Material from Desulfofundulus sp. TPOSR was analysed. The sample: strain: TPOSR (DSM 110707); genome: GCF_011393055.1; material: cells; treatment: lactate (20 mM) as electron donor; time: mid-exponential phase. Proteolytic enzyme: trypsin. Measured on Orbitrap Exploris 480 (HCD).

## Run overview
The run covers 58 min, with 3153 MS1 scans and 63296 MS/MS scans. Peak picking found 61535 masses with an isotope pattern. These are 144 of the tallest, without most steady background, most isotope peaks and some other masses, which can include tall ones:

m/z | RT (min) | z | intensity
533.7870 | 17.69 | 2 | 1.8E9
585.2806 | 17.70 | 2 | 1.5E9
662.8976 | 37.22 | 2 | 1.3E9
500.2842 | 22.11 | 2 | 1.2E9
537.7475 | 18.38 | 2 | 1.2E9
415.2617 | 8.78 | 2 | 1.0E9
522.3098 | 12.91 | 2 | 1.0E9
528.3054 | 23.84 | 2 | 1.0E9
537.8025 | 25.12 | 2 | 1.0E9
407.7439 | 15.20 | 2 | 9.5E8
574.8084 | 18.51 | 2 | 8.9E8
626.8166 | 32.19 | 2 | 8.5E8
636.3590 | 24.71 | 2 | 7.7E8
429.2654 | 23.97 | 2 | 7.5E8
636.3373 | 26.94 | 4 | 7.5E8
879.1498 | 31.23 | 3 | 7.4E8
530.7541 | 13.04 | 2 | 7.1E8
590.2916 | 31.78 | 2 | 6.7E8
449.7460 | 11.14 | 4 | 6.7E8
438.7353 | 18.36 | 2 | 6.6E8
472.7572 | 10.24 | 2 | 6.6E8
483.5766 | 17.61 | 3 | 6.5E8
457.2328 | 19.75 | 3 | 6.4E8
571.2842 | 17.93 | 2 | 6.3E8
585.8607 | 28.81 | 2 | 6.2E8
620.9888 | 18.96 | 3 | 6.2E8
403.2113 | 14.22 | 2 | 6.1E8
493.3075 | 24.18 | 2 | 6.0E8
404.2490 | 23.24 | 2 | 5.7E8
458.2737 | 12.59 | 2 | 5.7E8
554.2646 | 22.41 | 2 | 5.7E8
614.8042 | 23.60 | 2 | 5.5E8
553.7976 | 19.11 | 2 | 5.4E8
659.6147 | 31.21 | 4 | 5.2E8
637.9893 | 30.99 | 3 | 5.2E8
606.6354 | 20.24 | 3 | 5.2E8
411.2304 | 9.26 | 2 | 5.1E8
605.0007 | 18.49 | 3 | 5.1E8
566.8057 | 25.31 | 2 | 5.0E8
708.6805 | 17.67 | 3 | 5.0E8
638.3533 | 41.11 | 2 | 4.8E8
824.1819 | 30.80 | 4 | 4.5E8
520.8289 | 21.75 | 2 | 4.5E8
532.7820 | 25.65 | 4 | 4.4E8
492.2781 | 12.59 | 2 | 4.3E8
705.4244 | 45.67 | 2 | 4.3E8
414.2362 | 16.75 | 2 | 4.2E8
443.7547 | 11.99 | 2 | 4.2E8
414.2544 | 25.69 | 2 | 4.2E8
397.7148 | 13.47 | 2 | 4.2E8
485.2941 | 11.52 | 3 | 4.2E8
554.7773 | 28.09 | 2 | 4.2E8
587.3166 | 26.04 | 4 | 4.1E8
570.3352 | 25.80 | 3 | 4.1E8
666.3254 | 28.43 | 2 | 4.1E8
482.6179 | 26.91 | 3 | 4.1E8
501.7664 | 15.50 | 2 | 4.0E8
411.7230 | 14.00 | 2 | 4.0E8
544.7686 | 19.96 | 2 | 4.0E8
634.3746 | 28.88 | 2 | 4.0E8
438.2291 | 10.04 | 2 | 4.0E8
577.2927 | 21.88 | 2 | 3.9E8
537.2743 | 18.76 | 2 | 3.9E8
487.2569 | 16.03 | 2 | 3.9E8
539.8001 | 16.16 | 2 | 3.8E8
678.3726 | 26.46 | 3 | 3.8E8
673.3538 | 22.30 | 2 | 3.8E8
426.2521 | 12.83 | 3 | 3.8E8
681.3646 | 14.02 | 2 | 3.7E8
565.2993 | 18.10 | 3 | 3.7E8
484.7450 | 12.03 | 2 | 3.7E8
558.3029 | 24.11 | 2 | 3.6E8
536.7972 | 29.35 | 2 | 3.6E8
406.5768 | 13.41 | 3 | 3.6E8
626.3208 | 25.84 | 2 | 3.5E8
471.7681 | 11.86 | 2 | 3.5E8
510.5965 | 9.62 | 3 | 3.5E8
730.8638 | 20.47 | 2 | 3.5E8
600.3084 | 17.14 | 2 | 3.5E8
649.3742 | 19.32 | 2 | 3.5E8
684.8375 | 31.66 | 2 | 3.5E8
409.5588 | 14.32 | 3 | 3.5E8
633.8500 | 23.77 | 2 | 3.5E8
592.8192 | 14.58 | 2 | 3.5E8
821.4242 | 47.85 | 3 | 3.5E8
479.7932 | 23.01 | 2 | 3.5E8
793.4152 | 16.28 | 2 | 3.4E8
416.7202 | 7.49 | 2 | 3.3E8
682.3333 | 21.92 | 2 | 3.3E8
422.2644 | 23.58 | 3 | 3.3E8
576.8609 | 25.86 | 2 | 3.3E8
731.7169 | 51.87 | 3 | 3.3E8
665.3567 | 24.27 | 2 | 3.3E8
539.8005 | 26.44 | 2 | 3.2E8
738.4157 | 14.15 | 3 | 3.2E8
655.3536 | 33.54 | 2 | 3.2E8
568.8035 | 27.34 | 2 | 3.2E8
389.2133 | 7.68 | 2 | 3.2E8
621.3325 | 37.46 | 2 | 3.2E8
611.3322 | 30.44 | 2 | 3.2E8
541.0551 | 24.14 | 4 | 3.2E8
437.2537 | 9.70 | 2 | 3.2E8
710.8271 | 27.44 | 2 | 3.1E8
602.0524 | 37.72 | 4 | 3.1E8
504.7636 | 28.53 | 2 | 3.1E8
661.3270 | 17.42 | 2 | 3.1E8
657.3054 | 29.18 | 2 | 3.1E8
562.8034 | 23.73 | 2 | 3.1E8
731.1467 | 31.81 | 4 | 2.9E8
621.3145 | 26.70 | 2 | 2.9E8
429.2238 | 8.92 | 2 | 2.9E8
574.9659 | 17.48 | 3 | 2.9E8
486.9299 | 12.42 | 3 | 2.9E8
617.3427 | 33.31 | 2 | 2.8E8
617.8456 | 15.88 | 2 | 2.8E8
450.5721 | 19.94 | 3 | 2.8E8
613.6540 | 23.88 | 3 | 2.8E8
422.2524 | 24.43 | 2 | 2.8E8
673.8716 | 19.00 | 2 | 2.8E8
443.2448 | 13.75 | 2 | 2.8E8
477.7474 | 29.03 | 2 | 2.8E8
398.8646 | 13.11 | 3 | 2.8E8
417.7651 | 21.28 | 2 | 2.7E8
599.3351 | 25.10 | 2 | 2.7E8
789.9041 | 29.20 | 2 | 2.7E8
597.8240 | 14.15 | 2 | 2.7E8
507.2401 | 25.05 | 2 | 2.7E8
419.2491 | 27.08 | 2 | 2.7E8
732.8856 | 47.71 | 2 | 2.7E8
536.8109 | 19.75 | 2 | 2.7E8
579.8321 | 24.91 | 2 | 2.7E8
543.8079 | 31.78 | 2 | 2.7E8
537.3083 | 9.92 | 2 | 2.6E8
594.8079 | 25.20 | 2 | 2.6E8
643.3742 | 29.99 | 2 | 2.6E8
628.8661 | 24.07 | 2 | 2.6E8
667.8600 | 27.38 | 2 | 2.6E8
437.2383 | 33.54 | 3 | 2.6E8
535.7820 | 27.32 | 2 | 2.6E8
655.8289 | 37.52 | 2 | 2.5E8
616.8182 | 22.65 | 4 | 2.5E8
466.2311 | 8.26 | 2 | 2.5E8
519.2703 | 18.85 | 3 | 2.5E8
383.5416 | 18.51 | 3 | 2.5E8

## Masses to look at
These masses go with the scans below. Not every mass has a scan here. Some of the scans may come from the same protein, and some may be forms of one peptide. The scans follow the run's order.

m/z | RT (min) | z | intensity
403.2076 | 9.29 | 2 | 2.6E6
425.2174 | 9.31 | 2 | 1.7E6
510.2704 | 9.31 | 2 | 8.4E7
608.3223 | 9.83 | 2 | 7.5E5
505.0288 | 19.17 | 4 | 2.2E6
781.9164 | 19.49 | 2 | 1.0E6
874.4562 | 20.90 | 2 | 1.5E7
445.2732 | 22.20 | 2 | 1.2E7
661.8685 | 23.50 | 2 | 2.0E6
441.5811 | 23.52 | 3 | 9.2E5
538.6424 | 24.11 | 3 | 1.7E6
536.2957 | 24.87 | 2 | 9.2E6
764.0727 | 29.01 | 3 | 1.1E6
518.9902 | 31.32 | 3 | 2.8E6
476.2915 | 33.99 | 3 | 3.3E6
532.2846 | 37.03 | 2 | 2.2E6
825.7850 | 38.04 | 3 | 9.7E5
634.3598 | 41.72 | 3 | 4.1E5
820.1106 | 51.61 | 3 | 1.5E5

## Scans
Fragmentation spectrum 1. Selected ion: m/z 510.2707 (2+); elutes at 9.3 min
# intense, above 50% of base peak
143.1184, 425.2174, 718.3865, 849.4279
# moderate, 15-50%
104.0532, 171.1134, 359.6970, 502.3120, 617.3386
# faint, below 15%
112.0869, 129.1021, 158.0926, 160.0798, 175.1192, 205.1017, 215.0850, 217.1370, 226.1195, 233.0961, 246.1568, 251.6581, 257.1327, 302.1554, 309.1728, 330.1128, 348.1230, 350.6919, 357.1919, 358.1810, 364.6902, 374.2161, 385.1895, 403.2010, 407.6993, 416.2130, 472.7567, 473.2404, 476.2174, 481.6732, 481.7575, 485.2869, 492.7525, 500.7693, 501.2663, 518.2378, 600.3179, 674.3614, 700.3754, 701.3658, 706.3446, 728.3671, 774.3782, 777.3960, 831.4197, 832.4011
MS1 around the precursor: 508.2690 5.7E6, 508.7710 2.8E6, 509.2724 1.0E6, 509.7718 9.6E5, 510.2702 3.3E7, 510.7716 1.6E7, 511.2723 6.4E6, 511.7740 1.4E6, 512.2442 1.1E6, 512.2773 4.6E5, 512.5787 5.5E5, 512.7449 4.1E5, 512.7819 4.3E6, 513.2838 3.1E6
Labelled peaks: 104.05 (Imm-M), 112.09 (Imm-R-NH3), 143.12 (a2), 158.09 (y1-NH3), 171.11 (b2), 175.12 (y1), 205.10 (int(MT-CO)), 215.09 (int(MT-H2O)), 233.10 (int(MT)), 246.16 (y2), 251.66 (y4^2), 302.16 (b3), 309.17 (y5^2), 330.11 (int(MTD-H2O)), 348.12 (int(MTD)), 350.69 (y6-H2O^2), 357.19 (y3-NH3), 359.70 (y6^2), 374.22 (y3), 385.19 (b4-H2O), 403.20 (b4), 416.21 (y7-H2O^2), 425.22 (y7^2), 472.76 (y8-H2O^2), 473.24 (int(TDKQ)), 476.22 (int(MTDK)), 481.76 (y8^2), 485.29 (y4-NH3), 501.27 (precursor-H2O^2), 502.31 (y4), 600.32 (y5-NH3), 617.34 (y5), 700.38 (y6-H2O), 701.37 (y6-NH3), 718.39 (y6), 774.38 (b7), 831.42 (y7-H2O), 832.40 (y7-NH3), 849.43 (y7)
Match: GIMTDKQAR
Assignment confidence: 99%

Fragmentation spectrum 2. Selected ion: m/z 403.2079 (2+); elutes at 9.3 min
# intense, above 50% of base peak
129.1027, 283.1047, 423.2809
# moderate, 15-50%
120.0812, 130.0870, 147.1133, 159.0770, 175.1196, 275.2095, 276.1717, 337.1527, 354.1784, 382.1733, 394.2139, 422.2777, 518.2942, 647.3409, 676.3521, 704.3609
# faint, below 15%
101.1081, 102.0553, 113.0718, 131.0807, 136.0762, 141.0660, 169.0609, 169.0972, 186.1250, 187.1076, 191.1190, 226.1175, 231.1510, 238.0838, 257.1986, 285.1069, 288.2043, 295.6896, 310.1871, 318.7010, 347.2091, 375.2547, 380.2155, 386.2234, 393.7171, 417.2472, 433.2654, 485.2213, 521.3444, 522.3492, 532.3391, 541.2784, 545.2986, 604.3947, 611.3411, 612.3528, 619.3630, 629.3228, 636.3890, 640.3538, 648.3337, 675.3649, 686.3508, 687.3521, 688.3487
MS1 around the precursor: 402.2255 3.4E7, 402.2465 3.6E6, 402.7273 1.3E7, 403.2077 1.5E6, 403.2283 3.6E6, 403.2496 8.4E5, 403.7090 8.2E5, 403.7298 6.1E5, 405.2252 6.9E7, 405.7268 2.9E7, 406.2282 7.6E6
Labelled peaks: 102.06 (Imm-E), 131.08 (a2), 141.07 (b2-H2O), 159.08 (b2), 175.12 (y1), 288.20 (y2), 417.25 (y3), 518.29 (y4), 629.32 (y5-H2O), 647.34 (y5), 686.35 (y6-H2O), 704.36 (y6)
Match: TGETEIR
Assignment confidence: 99%

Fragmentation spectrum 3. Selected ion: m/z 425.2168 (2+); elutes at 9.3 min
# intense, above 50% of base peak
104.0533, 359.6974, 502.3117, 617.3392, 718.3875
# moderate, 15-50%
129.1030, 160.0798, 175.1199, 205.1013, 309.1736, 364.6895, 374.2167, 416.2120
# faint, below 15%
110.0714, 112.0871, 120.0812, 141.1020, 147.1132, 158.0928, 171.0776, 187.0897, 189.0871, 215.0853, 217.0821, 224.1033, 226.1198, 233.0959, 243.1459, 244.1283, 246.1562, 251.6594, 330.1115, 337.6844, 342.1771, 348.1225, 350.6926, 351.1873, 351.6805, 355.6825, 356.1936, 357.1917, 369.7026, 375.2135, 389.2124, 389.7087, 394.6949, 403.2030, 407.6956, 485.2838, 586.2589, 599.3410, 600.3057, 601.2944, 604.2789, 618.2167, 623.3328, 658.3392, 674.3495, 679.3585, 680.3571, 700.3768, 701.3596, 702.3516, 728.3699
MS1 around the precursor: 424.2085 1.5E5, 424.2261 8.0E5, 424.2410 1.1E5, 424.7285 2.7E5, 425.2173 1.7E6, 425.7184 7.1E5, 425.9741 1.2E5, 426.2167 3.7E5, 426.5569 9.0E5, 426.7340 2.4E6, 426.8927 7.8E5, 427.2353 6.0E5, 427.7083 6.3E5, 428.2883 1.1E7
Against scan 1, the neutral mass is about 170.11 Da lighter. The two peak together, so the shorter may have broken off the longer in the ion source. The peaks in common include scan 1's y2, y3, y4, y4^2, y5, y5^2, y6 and y6^2. Moved by the same mass: scan 1's b4 to 233.10 (b2 here), b7 to 604.28 (b5 here).
Labelled peaks: 104.05 (Imm-M), 112.09 (Imm-R-NH3), 158.09 (y1-NH3), 175.12 (y1), 189.09 (int(TD-CO)), 205.10 (a2), 215.09 (b2-H2O), 217.08 (int(TD)), 233.10 (b2), 243.15 (y4-NH3^2), 244.13 (int(DK)), 246.16 (y2), 251.66 (y4^2), 309.17 (y5^2), 330.11 (b3-H2O), 348.12 (b3), 350.69 (y6-H2O^2), 351.19 (y6-NH3^2), 357.19 (y3-NH3), 359.70 (y6^2), 374.22 (y3), 416.21 (precursor-H2O^2), 485.28 (y4-NH3), 502.31 (y4), 604.28 (b5), 617.34 (y5), 700.38 (y6-H2O), 701.36 (y6-NH3), 718.39 (y6)
Match: MTDKQAR
Assignment confidence: 99%

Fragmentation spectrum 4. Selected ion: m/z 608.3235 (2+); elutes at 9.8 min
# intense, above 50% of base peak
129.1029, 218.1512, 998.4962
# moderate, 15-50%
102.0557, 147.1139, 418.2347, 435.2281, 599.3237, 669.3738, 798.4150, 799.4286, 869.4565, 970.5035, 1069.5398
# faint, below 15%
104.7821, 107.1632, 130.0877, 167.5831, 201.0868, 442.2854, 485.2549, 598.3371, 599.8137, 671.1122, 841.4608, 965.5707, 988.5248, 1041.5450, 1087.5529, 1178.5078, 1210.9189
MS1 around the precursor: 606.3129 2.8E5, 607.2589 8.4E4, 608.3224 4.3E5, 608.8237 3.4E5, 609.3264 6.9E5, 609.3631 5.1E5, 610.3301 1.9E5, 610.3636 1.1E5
Labelled peaks: 102.06 (Imm-E), 129.10 (y1-H2O), 130.09 (y1-NH3), 147.11 (y1), 201.09 (int(AE)), 218.15 (y2), 418.23 (y4), 435.23 (b8^2), 485.25 (b4), 598.34 (b5), 599.32 (precursor-H2O^2), 599.81 (precursor-NH3^2), 669.37 (b6), 798.42 (b7), 841.46 (a8), 869.46 (b8), 970.50 (y9-H2O), 998.50 (b9), 1041.55 (a10), 1069.54 (b10)
Match: ARQELAEAEAK
Assignment confidence: 99%

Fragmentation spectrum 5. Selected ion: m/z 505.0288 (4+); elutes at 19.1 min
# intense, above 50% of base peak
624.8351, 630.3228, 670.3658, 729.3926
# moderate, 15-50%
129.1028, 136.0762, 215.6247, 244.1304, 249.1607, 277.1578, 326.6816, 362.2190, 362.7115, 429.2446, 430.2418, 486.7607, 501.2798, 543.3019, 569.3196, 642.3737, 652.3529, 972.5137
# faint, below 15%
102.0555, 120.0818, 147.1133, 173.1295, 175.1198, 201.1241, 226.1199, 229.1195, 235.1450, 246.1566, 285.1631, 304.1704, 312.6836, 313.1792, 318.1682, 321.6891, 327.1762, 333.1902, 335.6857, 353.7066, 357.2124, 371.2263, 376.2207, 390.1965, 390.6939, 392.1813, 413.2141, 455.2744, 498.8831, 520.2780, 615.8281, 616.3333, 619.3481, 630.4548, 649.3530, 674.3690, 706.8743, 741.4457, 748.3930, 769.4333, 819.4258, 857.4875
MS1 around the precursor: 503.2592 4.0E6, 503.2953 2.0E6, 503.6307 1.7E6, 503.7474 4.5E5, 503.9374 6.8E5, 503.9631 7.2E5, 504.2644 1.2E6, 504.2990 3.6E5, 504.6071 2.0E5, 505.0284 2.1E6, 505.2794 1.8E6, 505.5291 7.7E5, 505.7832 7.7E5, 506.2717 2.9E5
Labelled peaks: 102.06 (Imm-E), 136.08 (Imm-Y), 173.13 (int(TV-CO)), 175.12 (y1), 201.12 (int(TV)), 215.62 (y4^2), 229.12 (int(LD)), 244.13 (int(DK)), 249.16 (int(YL-CO)), 277.16 (int(YL)), 285.16 (b5^2), 326.68 (b6-H2O^2), 327.18 (b6-NH3^2), 333.19 (y3), 335.69 (b6^2), 357.21 (int(LDK)), 392.18 (int(YLD)), 413.21 (y4-NH3), 429.24 (y8^2), 430.24 (y4), 455.27 (b4), 486.76 (y9^2), 501.28 (y5), 520.28 (int(YLDK)), 543.30 (y10^2), 569.32 (b5), 615.83 (y11-H2O^2), 616.33 (y11-H2O^2 iso1), 624.84 (y11^2), 630.32 (y6), 642.37 (a6), 652.35 (b6-H2O), 670.37 (b6), 674.37 (y12^2), 729.39 (y7), 769.43 (b7), 857.49 (y8), 972.51 (y9)
Match: IRNANTVYLDKVEAPASR
Assignment confidence: 99%

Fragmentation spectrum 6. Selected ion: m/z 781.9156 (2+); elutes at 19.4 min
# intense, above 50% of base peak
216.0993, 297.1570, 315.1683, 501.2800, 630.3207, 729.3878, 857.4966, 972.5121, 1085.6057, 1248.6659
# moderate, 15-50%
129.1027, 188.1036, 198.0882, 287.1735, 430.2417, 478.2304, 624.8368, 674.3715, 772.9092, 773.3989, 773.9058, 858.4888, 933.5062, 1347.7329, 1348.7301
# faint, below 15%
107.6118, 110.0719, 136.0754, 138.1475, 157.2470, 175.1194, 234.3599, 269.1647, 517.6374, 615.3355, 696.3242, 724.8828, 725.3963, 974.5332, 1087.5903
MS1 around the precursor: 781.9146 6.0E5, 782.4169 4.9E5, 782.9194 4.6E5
Against scan 5, this peptide measures about 454.27 Da lighter. Shared peaks include scan 5's y4, y5, y6, y7, y8, y9, y11^2 and y12^2. Shifted by that mass: that scan's b6 to 216.10 (b2 here), b7 to 315.17 (b3 here).
Labelled peaks: 136.08 (Imm-Y), 175.12 (y1), 188.10 (a2), 198.09 (b2-H2O), 216.10 (b2), 287.17 (a3), 297.16 (b3-H2O), 315.17 (b3), 430.24 (y4), 478.23 (b4), 501.28 (y5), 624.84 (y11^2), 630.32 (y6), 674.37 (y12^2), 724.88 (y13^2), 729.39 (y7), 772.91 (precursor-H2O^2), 773.40 (precursor-NH3^2), 773.91 (precursor-NH3^2 iso1), 857.50 (y8), 933.51 (b8), 972.51 (y9), 1085.61 (y10), 1248.67 (y11), 1347.73 (y12), 1348.73 (y12 iso1)
Match: NTVYLDKVEAPASR
Assignment confidence: 99%

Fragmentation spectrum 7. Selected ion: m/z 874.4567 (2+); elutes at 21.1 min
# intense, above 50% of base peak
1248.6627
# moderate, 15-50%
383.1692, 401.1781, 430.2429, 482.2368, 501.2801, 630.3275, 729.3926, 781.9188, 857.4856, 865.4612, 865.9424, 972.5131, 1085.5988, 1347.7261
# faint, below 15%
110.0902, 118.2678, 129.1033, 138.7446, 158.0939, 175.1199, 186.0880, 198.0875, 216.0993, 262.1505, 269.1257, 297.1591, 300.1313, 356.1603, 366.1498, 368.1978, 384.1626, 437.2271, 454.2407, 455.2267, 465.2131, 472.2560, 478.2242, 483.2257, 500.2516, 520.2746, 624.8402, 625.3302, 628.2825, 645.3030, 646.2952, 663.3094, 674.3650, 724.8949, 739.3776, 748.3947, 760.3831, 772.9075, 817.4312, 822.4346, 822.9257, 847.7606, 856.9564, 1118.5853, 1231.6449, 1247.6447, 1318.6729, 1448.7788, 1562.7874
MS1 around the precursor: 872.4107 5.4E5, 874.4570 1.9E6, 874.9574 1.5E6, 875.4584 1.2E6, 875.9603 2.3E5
Against scan 6, the neutral mass is about 185.08 Da heavier. Recurring here: scan 6's y8, y9, y10, y11, y11^2, y12, y12^2 and y13^2. Moved by the same mass: scan 6's b2 to 401.18 (b4 here), b3 to 500.25 (b5 here), b4 to 663.31 (b6 here), b8 to 1118.59 (b10 here).
Labelled peaks: 158.09 (a2), 175.12 (y1), 186.09 (b2), 198.09 (int(NT-H2O)), 216.10 (int(NT)), 262.15 (y2), 300.13 (b3), 383.17 (b4-H2O), 401.18 (b4), 430.24 (y4), 472.26 (a5), 482.24 (b5-H2O), 483.23 (b5-NH3), 500.25 (b5), 501.28 (y5), 520.27 (int(YLDK)), 624.84 (y11^2), 630.33 (y6), 645.30 (b6-H2O), 646.30 (b6-NH3), 663.31 (b6), 674.37 (y12^2), 724.89 (y13^2), 729.39 (y7), 772.91 (y14-H2O^2), 781.92 (y14^2), 817.43 (y15^2), 857.49 (y8), 865.46 (precursor-H2O^2), 865.94 (precursor-NH3^2), 972.51 (y9), 1085.60 (y10), 1118.59 (b10), 1231.64 (y11-NH3), 1247.64 (b11), 1248.66 (y11), 1318.67 (b12), 1347.73 (y12), 1448.78 (y13)
Match: NANTVYLDKVEAPASR
Assignment confidence: 99%

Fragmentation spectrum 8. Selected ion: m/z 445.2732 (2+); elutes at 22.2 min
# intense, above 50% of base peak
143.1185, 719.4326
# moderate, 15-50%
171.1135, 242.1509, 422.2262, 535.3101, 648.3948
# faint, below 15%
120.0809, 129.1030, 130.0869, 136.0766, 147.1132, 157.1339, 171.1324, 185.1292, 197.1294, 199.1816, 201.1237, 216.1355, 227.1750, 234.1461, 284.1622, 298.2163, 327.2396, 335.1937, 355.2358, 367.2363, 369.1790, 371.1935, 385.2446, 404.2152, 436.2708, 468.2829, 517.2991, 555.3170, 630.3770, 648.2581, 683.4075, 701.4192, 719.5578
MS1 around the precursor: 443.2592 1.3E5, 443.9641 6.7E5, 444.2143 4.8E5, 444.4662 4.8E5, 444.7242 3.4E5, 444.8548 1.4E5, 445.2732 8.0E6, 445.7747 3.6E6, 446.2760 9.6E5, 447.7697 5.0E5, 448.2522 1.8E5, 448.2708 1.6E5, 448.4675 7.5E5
Labelled peaks: 129.10 (y1-H2O), 130.09 (y1-NH3), 143.12 (a2), 147.11 (y1), 157.13 (int(IA-CO)), 171.11 (b2), 185.13 (int(IA)), 199.18 (int(IL-CO)), 201.12 (int(LS)), 216.14 (y2-H2O), 227.18 (int(IL)), 234.15 (y2), 242.15 (b3), 298.22 (int(IAI)), 327.24 (a4), 335.19 (y3), 355.24 (b4), 385.24 (int(AILS)), 404.22 (y4-H2O), 422.23 (y4), 436.27 (precursor-H2O^2), 517.30 (y5-H2O), 535.31 (y5), 648.39 (y6), 701.42 (y7-H2O), 719.43 (y7)
Match: GIAILSTSK
Assignment confidence: 99%

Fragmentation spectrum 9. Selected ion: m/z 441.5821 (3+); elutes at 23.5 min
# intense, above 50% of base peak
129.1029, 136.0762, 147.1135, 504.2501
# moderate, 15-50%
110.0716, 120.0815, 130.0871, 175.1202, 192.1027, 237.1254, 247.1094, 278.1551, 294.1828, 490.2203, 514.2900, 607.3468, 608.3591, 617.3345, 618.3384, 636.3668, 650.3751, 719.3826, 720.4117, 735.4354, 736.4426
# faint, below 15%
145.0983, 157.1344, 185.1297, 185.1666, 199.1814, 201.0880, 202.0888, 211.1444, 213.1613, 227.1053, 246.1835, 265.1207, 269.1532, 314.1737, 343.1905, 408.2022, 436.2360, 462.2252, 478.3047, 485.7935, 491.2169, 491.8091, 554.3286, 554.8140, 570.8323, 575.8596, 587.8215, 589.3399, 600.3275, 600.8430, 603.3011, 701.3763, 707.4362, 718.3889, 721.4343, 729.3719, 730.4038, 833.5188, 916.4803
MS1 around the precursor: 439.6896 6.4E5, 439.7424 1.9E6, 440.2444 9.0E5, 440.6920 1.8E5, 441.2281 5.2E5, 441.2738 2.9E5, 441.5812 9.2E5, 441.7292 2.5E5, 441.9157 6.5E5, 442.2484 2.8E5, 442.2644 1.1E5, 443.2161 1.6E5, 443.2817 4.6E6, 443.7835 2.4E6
Labelled peaks: 110.07 (Imm-H), 120.08 (Imm-F), 129.10 (y1-H2O), 130.09 (y1-NH3), 147.11 (y1), 294.18 (y2), 314.17 (int(IEA)), 462.23 (a4), 478.30 (y4), 485.79 (y8^2), 490.22 (b4), 554.33 (y9^2), 589.34 (y5-H2O), 603.30 (b5), 607.35 (y5), 833.52 (y7), 916.48 (b8)
Match: NTHHIIEAIFK
Assignment confidence: 99%

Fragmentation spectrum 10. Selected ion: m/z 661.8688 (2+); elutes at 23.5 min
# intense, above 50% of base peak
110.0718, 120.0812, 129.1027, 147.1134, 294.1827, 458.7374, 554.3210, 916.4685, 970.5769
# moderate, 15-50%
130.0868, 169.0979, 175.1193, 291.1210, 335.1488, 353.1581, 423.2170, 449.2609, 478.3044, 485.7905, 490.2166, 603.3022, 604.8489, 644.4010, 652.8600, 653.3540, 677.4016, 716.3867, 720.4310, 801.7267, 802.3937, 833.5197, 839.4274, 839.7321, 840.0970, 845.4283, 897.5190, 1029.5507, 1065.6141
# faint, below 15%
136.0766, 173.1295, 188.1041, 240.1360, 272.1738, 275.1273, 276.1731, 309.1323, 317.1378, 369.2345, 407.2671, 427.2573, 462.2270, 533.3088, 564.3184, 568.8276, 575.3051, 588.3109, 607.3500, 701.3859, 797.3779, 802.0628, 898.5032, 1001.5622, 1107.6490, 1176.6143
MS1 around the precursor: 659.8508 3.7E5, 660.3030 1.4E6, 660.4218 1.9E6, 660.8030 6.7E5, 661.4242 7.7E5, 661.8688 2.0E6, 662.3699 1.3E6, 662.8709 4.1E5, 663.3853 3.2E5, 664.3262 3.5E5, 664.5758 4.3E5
Same neutral mass as scan 9, at another charge and at about the same time. Shared peaks include that scan's b8, y1, y2, y4, y5, y7, y8^2 and y9^2.
Labelled peaks: 110.07 (Imm-H), 120.08 (Imm-F), 129.10 (y1-H2O), 130.09 (y1-NH3), 147.11 (y1), 188.10 (a2), 275.13 (int(HH)), 276.17 (y2-H2O), 294.18 (y2), 335.15 (b3-H2O), 353.16 (b3), 407.27 (y3), 423.22 (b7^2), 427.26 (int(IIEA)), 458.74 (b8^2), 478.30 (y4), 485.79 (y8^2), 490.22 (b4), 554.32 (y9^2), 575.31 (a5), 603.30 (b5), 604.85 (y10^2), 607.35 (y5), 652.86 (precursor-H2O^2), 653.35 (precursor-NH3^2), 716.39 (b6), 720.43 (y6), 833.52 (y7), 845.43 (b7), 916.47 (b8), 970.58 (y8), 1001.56 (a9), 1029.55 (b9), 1176.61 (b10)
Match: NTHHIIEAIFK
Assignment confidence: 99%

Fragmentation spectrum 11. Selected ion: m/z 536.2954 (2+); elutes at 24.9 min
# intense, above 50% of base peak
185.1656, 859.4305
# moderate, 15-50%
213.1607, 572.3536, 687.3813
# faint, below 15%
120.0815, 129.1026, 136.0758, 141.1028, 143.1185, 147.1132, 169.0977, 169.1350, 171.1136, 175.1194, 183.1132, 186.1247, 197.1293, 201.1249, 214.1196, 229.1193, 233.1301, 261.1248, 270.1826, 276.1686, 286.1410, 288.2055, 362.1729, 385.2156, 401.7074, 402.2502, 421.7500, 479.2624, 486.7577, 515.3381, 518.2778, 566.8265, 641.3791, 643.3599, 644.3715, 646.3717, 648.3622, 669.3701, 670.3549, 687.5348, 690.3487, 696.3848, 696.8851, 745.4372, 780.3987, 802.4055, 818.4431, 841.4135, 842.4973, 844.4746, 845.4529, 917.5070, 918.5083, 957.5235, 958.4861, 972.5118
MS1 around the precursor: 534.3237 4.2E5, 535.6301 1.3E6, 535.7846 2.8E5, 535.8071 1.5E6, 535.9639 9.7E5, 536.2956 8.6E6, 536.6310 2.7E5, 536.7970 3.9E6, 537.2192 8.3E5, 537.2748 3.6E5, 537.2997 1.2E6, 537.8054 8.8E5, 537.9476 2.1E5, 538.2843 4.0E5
Labelled peaks: 143.12 (int(LG-CO)), 171.11 (int(LG)), 175.12 (y1), 185.17 (a2), 213.16 (b2), 270.18 (b3), 286.14 (int(LGD)), 288.21 (y2), 385.22 (b4), 401.71 (y7^2), 402.25 (y3), 486.76 (y9^2), 515.34 (y4), 572.35 (y5), 670.35 (y6-NH3), 687.38 (y6), 802.41 (y7), 841.41 (y8-H2O), 859.43 (y8), 972.51 (y9)
Match: VLGDN[+0.9840]GINIR
Assignment confidence: 99%

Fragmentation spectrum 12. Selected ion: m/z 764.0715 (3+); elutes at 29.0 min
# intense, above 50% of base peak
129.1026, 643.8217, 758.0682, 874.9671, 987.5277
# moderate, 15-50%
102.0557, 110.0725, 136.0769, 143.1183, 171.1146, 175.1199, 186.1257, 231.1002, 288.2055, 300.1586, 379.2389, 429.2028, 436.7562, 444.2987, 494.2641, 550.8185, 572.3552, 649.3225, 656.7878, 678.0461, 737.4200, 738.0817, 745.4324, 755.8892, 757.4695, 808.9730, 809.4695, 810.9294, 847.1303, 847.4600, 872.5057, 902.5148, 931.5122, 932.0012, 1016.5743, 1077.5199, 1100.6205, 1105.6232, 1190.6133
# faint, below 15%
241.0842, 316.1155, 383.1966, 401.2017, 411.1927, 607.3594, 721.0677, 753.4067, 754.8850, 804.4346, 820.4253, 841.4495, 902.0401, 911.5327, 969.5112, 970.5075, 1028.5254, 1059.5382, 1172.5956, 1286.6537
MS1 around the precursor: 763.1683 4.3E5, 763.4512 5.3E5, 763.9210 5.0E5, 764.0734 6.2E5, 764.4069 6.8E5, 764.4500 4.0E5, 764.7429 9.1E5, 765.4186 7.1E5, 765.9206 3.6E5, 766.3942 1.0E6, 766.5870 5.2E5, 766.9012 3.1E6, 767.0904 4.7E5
Labelled peaks: 102.06 (a1), 136.08 (Imm-Y), 175.12 (y1), 231.10 (a2), 241.08 (b2-H2O), 288.21 (y2), 300.16 (int(EGL)), 316.12 (b3), 411.19 (b4-H2O), 429.20 (b4), 607.36 (y11^2), 678.05 (y18^3), 753.41 (y13^2), 758.07 (precursor-H2O^3), 810.93 (y14^2), 874.97 (y15^2), 931.51 (y16^2), 1016.57 (y18^2), 1077.52 (b9)
Match: EEGLIKDYEVIDDGKQGIIR
Assignment confidence: 60%
Next best: EEGLIKDYEIVDDGKQGIIR (30%)
Two adjacent residues could be the other way round.

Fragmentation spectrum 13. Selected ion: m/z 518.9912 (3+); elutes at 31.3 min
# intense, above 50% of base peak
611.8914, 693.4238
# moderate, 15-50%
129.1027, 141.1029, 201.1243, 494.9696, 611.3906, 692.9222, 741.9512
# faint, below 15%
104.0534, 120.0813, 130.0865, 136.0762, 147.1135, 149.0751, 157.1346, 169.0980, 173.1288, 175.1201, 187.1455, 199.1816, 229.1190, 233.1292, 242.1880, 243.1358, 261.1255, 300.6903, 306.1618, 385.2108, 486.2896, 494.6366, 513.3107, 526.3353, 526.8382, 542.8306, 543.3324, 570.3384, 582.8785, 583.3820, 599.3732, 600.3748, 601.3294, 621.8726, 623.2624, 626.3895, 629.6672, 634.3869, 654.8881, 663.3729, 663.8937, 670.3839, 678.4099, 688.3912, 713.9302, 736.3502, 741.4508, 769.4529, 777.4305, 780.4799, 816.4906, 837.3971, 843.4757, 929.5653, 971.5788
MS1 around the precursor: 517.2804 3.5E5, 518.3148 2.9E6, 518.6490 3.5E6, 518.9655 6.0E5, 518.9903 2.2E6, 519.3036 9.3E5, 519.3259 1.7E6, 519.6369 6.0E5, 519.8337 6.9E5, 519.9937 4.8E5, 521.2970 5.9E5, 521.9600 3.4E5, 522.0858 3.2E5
Labelled peaks: none made
Match: unidentified

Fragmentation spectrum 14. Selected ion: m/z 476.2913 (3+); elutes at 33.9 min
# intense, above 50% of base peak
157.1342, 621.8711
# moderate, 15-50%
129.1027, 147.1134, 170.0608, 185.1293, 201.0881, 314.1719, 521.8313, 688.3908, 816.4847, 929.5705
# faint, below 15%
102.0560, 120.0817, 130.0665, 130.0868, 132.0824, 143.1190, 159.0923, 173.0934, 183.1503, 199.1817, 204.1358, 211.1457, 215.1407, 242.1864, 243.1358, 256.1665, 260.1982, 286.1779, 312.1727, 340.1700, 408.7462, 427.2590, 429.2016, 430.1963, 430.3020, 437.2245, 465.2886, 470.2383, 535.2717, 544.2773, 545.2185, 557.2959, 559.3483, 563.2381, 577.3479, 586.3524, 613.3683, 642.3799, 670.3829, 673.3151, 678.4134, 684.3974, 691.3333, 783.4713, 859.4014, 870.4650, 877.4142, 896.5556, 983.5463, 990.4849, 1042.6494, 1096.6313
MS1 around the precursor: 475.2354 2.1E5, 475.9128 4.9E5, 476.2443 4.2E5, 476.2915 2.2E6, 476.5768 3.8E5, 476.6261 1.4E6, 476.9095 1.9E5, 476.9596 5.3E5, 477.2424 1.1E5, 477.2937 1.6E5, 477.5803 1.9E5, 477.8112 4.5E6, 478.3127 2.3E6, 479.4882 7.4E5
Labelled peaks: none made
Match: unassigned

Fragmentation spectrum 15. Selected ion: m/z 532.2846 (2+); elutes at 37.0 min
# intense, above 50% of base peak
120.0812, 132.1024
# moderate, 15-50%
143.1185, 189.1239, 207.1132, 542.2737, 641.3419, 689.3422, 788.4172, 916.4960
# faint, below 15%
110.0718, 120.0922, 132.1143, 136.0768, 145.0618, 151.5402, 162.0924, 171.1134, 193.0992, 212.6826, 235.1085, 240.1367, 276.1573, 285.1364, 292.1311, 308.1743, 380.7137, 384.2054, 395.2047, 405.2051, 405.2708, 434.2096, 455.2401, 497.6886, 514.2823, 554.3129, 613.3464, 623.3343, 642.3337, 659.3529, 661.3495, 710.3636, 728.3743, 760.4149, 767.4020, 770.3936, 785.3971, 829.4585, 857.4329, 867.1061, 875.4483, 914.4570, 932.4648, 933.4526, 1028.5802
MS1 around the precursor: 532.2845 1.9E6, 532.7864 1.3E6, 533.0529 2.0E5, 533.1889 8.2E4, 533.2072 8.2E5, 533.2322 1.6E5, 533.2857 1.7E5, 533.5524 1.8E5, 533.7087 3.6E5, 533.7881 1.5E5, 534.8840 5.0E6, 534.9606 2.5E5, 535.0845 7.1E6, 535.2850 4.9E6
Labelled peaks: 110.07 (Imm-H), 120.08 (Imm-F), 132.10 (y1), 145.06 (int(SG)), 171.11 (y2-H2O), 189.12 (y2), 207.11 (a2), 235.11 (b2), 276.16 (y3), 285.14 (int(HF)), 292.13 (b3), 308.17 (int(GLH)), 384.21 (int(HFV)), 395.20 (int(SGLH)), 455.24 (int(GLHF)), 514.28 (a5), 542.27 (b5), 641.34 (y6-H2O), 659.35 (y6), 661.35 (a6), 689.34 (b6), 760.41 (a7), 770.39 (b7-H2O), 788.42 (b7), 829.46 (y8), 857.43 (b8-H2O), 875.45 (b8), 914.46 (b9-H2O), 916.50 (y9), 932.46 (b9)
Match: FSGLHFVSGL
Assignment confidence: 99%

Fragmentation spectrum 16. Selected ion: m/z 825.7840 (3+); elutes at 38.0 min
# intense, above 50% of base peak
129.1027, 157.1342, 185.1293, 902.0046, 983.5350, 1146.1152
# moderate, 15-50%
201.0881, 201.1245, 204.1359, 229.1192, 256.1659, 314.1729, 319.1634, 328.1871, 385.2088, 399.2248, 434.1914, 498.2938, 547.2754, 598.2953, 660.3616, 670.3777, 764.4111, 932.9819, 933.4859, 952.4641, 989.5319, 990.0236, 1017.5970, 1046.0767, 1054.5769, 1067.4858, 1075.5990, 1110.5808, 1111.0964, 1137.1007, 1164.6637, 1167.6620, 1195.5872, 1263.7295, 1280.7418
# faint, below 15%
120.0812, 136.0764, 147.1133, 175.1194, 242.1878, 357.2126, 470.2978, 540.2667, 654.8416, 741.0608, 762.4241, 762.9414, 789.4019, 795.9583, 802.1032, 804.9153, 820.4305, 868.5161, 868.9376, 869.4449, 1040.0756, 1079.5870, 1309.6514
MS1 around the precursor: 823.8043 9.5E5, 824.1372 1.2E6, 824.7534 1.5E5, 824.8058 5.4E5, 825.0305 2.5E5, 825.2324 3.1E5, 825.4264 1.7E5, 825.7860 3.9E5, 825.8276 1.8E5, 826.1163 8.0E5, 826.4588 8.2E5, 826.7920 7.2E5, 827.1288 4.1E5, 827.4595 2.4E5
Labelled peaks: none made
Match: no peptide assigned

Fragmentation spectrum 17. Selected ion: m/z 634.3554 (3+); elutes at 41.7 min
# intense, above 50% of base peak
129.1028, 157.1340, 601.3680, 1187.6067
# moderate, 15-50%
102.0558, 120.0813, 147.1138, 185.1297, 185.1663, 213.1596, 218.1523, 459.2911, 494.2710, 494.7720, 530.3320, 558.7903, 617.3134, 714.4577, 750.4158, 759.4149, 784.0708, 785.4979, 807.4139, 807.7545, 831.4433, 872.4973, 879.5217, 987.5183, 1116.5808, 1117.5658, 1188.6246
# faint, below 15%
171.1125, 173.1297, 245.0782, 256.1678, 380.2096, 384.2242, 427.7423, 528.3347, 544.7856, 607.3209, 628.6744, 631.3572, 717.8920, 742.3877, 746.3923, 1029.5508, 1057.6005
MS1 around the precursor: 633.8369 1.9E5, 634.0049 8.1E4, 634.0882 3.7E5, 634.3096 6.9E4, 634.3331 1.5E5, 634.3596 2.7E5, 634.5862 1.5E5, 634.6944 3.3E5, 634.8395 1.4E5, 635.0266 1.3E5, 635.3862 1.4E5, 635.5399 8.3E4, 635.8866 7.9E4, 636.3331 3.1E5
Labelled peaks: 102.06 (Imm-E), 120.08 (Imm-F), 129.10 (y1-H2O), 147.11 (y1), 157.13 (int(AI-CO)), 185.13 (int(AI)), 218.15 (y2), 245.08 (int(DE)), 256.17 (int(AIA)), 380.21 (b6^2), 384.22 (int(AALQ)), 427.74 (b7-H2O^2), 459.29 (y4), 494.27 (b8^2), 494.77 (b8^2 iso1), 530.33 (y5), 558.79 (b9^2), 601.37 (y6), 628.67 (precursor-NH3^3), 631.36 (b5), 714.46 (y7), 742.39 (b6-NH3), 759.41 (b6), 785.50 (y8), 872.50 (b7), 987.52 (b8), 1029.55 (y10), 1116.58 (b9), 1187.61 (b10)
Match: VFRVEQLDEAIAALQAK
Assignment confidence: 99%

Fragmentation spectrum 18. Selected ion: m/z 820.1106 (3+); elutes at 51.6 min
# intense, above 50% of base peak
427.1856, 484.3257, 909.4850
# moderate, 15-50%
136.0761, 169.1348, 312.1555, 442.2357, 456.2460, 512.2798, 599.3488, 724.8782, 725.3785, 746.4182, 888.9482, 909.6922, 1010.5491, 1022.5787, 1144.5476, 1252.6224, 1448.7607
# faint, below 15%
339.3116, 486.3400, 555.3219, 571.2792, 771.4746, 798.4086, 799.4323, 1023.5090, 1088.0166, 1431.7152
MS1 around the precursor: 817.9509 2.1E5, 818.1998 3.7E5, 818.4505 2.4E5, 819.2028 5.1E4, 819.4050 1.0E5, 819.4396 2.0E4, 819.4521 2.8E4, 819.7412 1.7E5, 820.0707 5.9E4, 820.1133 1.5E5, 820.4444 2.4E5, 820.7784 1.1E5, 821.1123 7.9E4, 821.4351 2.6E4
Labelled peaks: 136.08 (Imm-Y), 312.16 (int(PVD)), 427.19 (int(PVDD)), 442.24 (b4), 456.25 (int(NN[+0.9840]LL)), 484.33 (y4), 555.32 (b5), 599.35 (y5), 724.88 (y12^2), 725.38 (y12^2 iso1), 746.42 (y6), 909.49 (y7), 1010.55 (b10), 1022.58 (y8), 1252.62 (y10), 1431.72 (y12-NH3), 1448.76 (y12)
Match: LVNN[+0.9840]LLDAGVPVDDIYFDPLVR
Assignment confidence: 50%
Next best: LVN[+0.9840]NLLDAGVPVDDIYFDPLVR (40%)

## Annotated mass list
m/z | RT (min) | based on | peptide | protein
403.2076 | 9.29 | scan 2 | TGETEIR | hisB
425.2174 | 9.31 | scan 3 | MTDKQAR | rpsH
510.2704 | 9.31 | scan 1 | GIMTDKQAR | rpsH
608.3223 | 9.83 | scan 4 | ARQELAEAEAK | Peptidase family M23 (A0A1M6C278)
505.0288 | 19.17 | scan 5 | IRNANTVYLDKVEAPASR | rpsH
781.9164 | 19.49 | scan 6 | NTVYLDKVEAPASR | rpsH
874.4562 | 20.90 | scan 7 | NANTVYLDKVEAPASR | rpsH
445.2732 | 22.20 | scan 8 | GIAILSTSK | rpsH
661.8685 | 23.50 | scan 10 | NTHHIIEAIFK | hisB
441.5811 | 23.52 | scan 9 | NTHHIIEAIFK | hisB
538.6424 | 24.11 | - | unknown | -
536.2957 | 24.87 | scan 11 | VLGDN[+0.9840]GINIR | ACT domain-containing protein (A0A6N7INR4)
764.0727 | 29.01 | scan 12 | EEGLIKDYEVIDDGKQGIIR (uncertain) | rpsH, if the peptide is right
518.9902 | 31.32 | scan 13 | unknown | -
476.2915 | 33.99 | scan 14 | unknown | -
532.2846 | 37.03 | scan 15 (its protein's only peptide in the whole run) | FSGLHFVSGL | 5-methyltetrahydrofolate--homocysteine methyltransferase (A0A1M6MDR5) (rests on one peptide)
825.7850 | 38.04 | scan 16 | unknown | -
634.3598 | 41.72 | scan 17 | VFRVEQLDEAIAALQAK | ACT domain-containing protein (A0A6N7INR4)
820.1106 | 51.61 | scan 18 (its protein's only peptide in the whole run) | LVNN[+0.9840]LLDAGVPVDDIYFDPLVR (uncertain) | 5-methyltetrahydrofolate--homocysteine methyltransferase (A0A1M6MDR5) (rests on one peptide)

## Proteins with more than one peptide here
- Scans 1, 3, 5, 6, 7 and 8: 6 peptides of Small ribosomal subunit protein uS8 (rpsH, A0A1M6G948, Desulfofundulus thermosubterraneus). These scans cover residues 14-31 and 102-119 of its 132 residues. Scan 12 may belong here too.
- Scans 2, 9 and 10: 2 peptides of Imidazoleglycerol-phosphate dehydratase (hisB, A0A1M6IUN1, Desulfofundulus thermosubterraneus). These scans cover residues 16-22 and 164-174 of its 200 residues.
- Scans 11 and 17: 2 peptides of ACT domain-containing protein (GFC01_01510, A0A6N7INR4, Desulfofundulus thermobenzoicus). These scans cover residues 23-32 and 114-130 of its 143 residues.
- Scans 15 and 18: 2 peptides of 5-methyltetrahydrofolate--homocysteine methyltransferase (SAMN02745219_03408, A0A1M6MDR5, Desulfofundulus thermosubterraneus). These scans cover residues 144-165 and 188-197 of its 266 residues.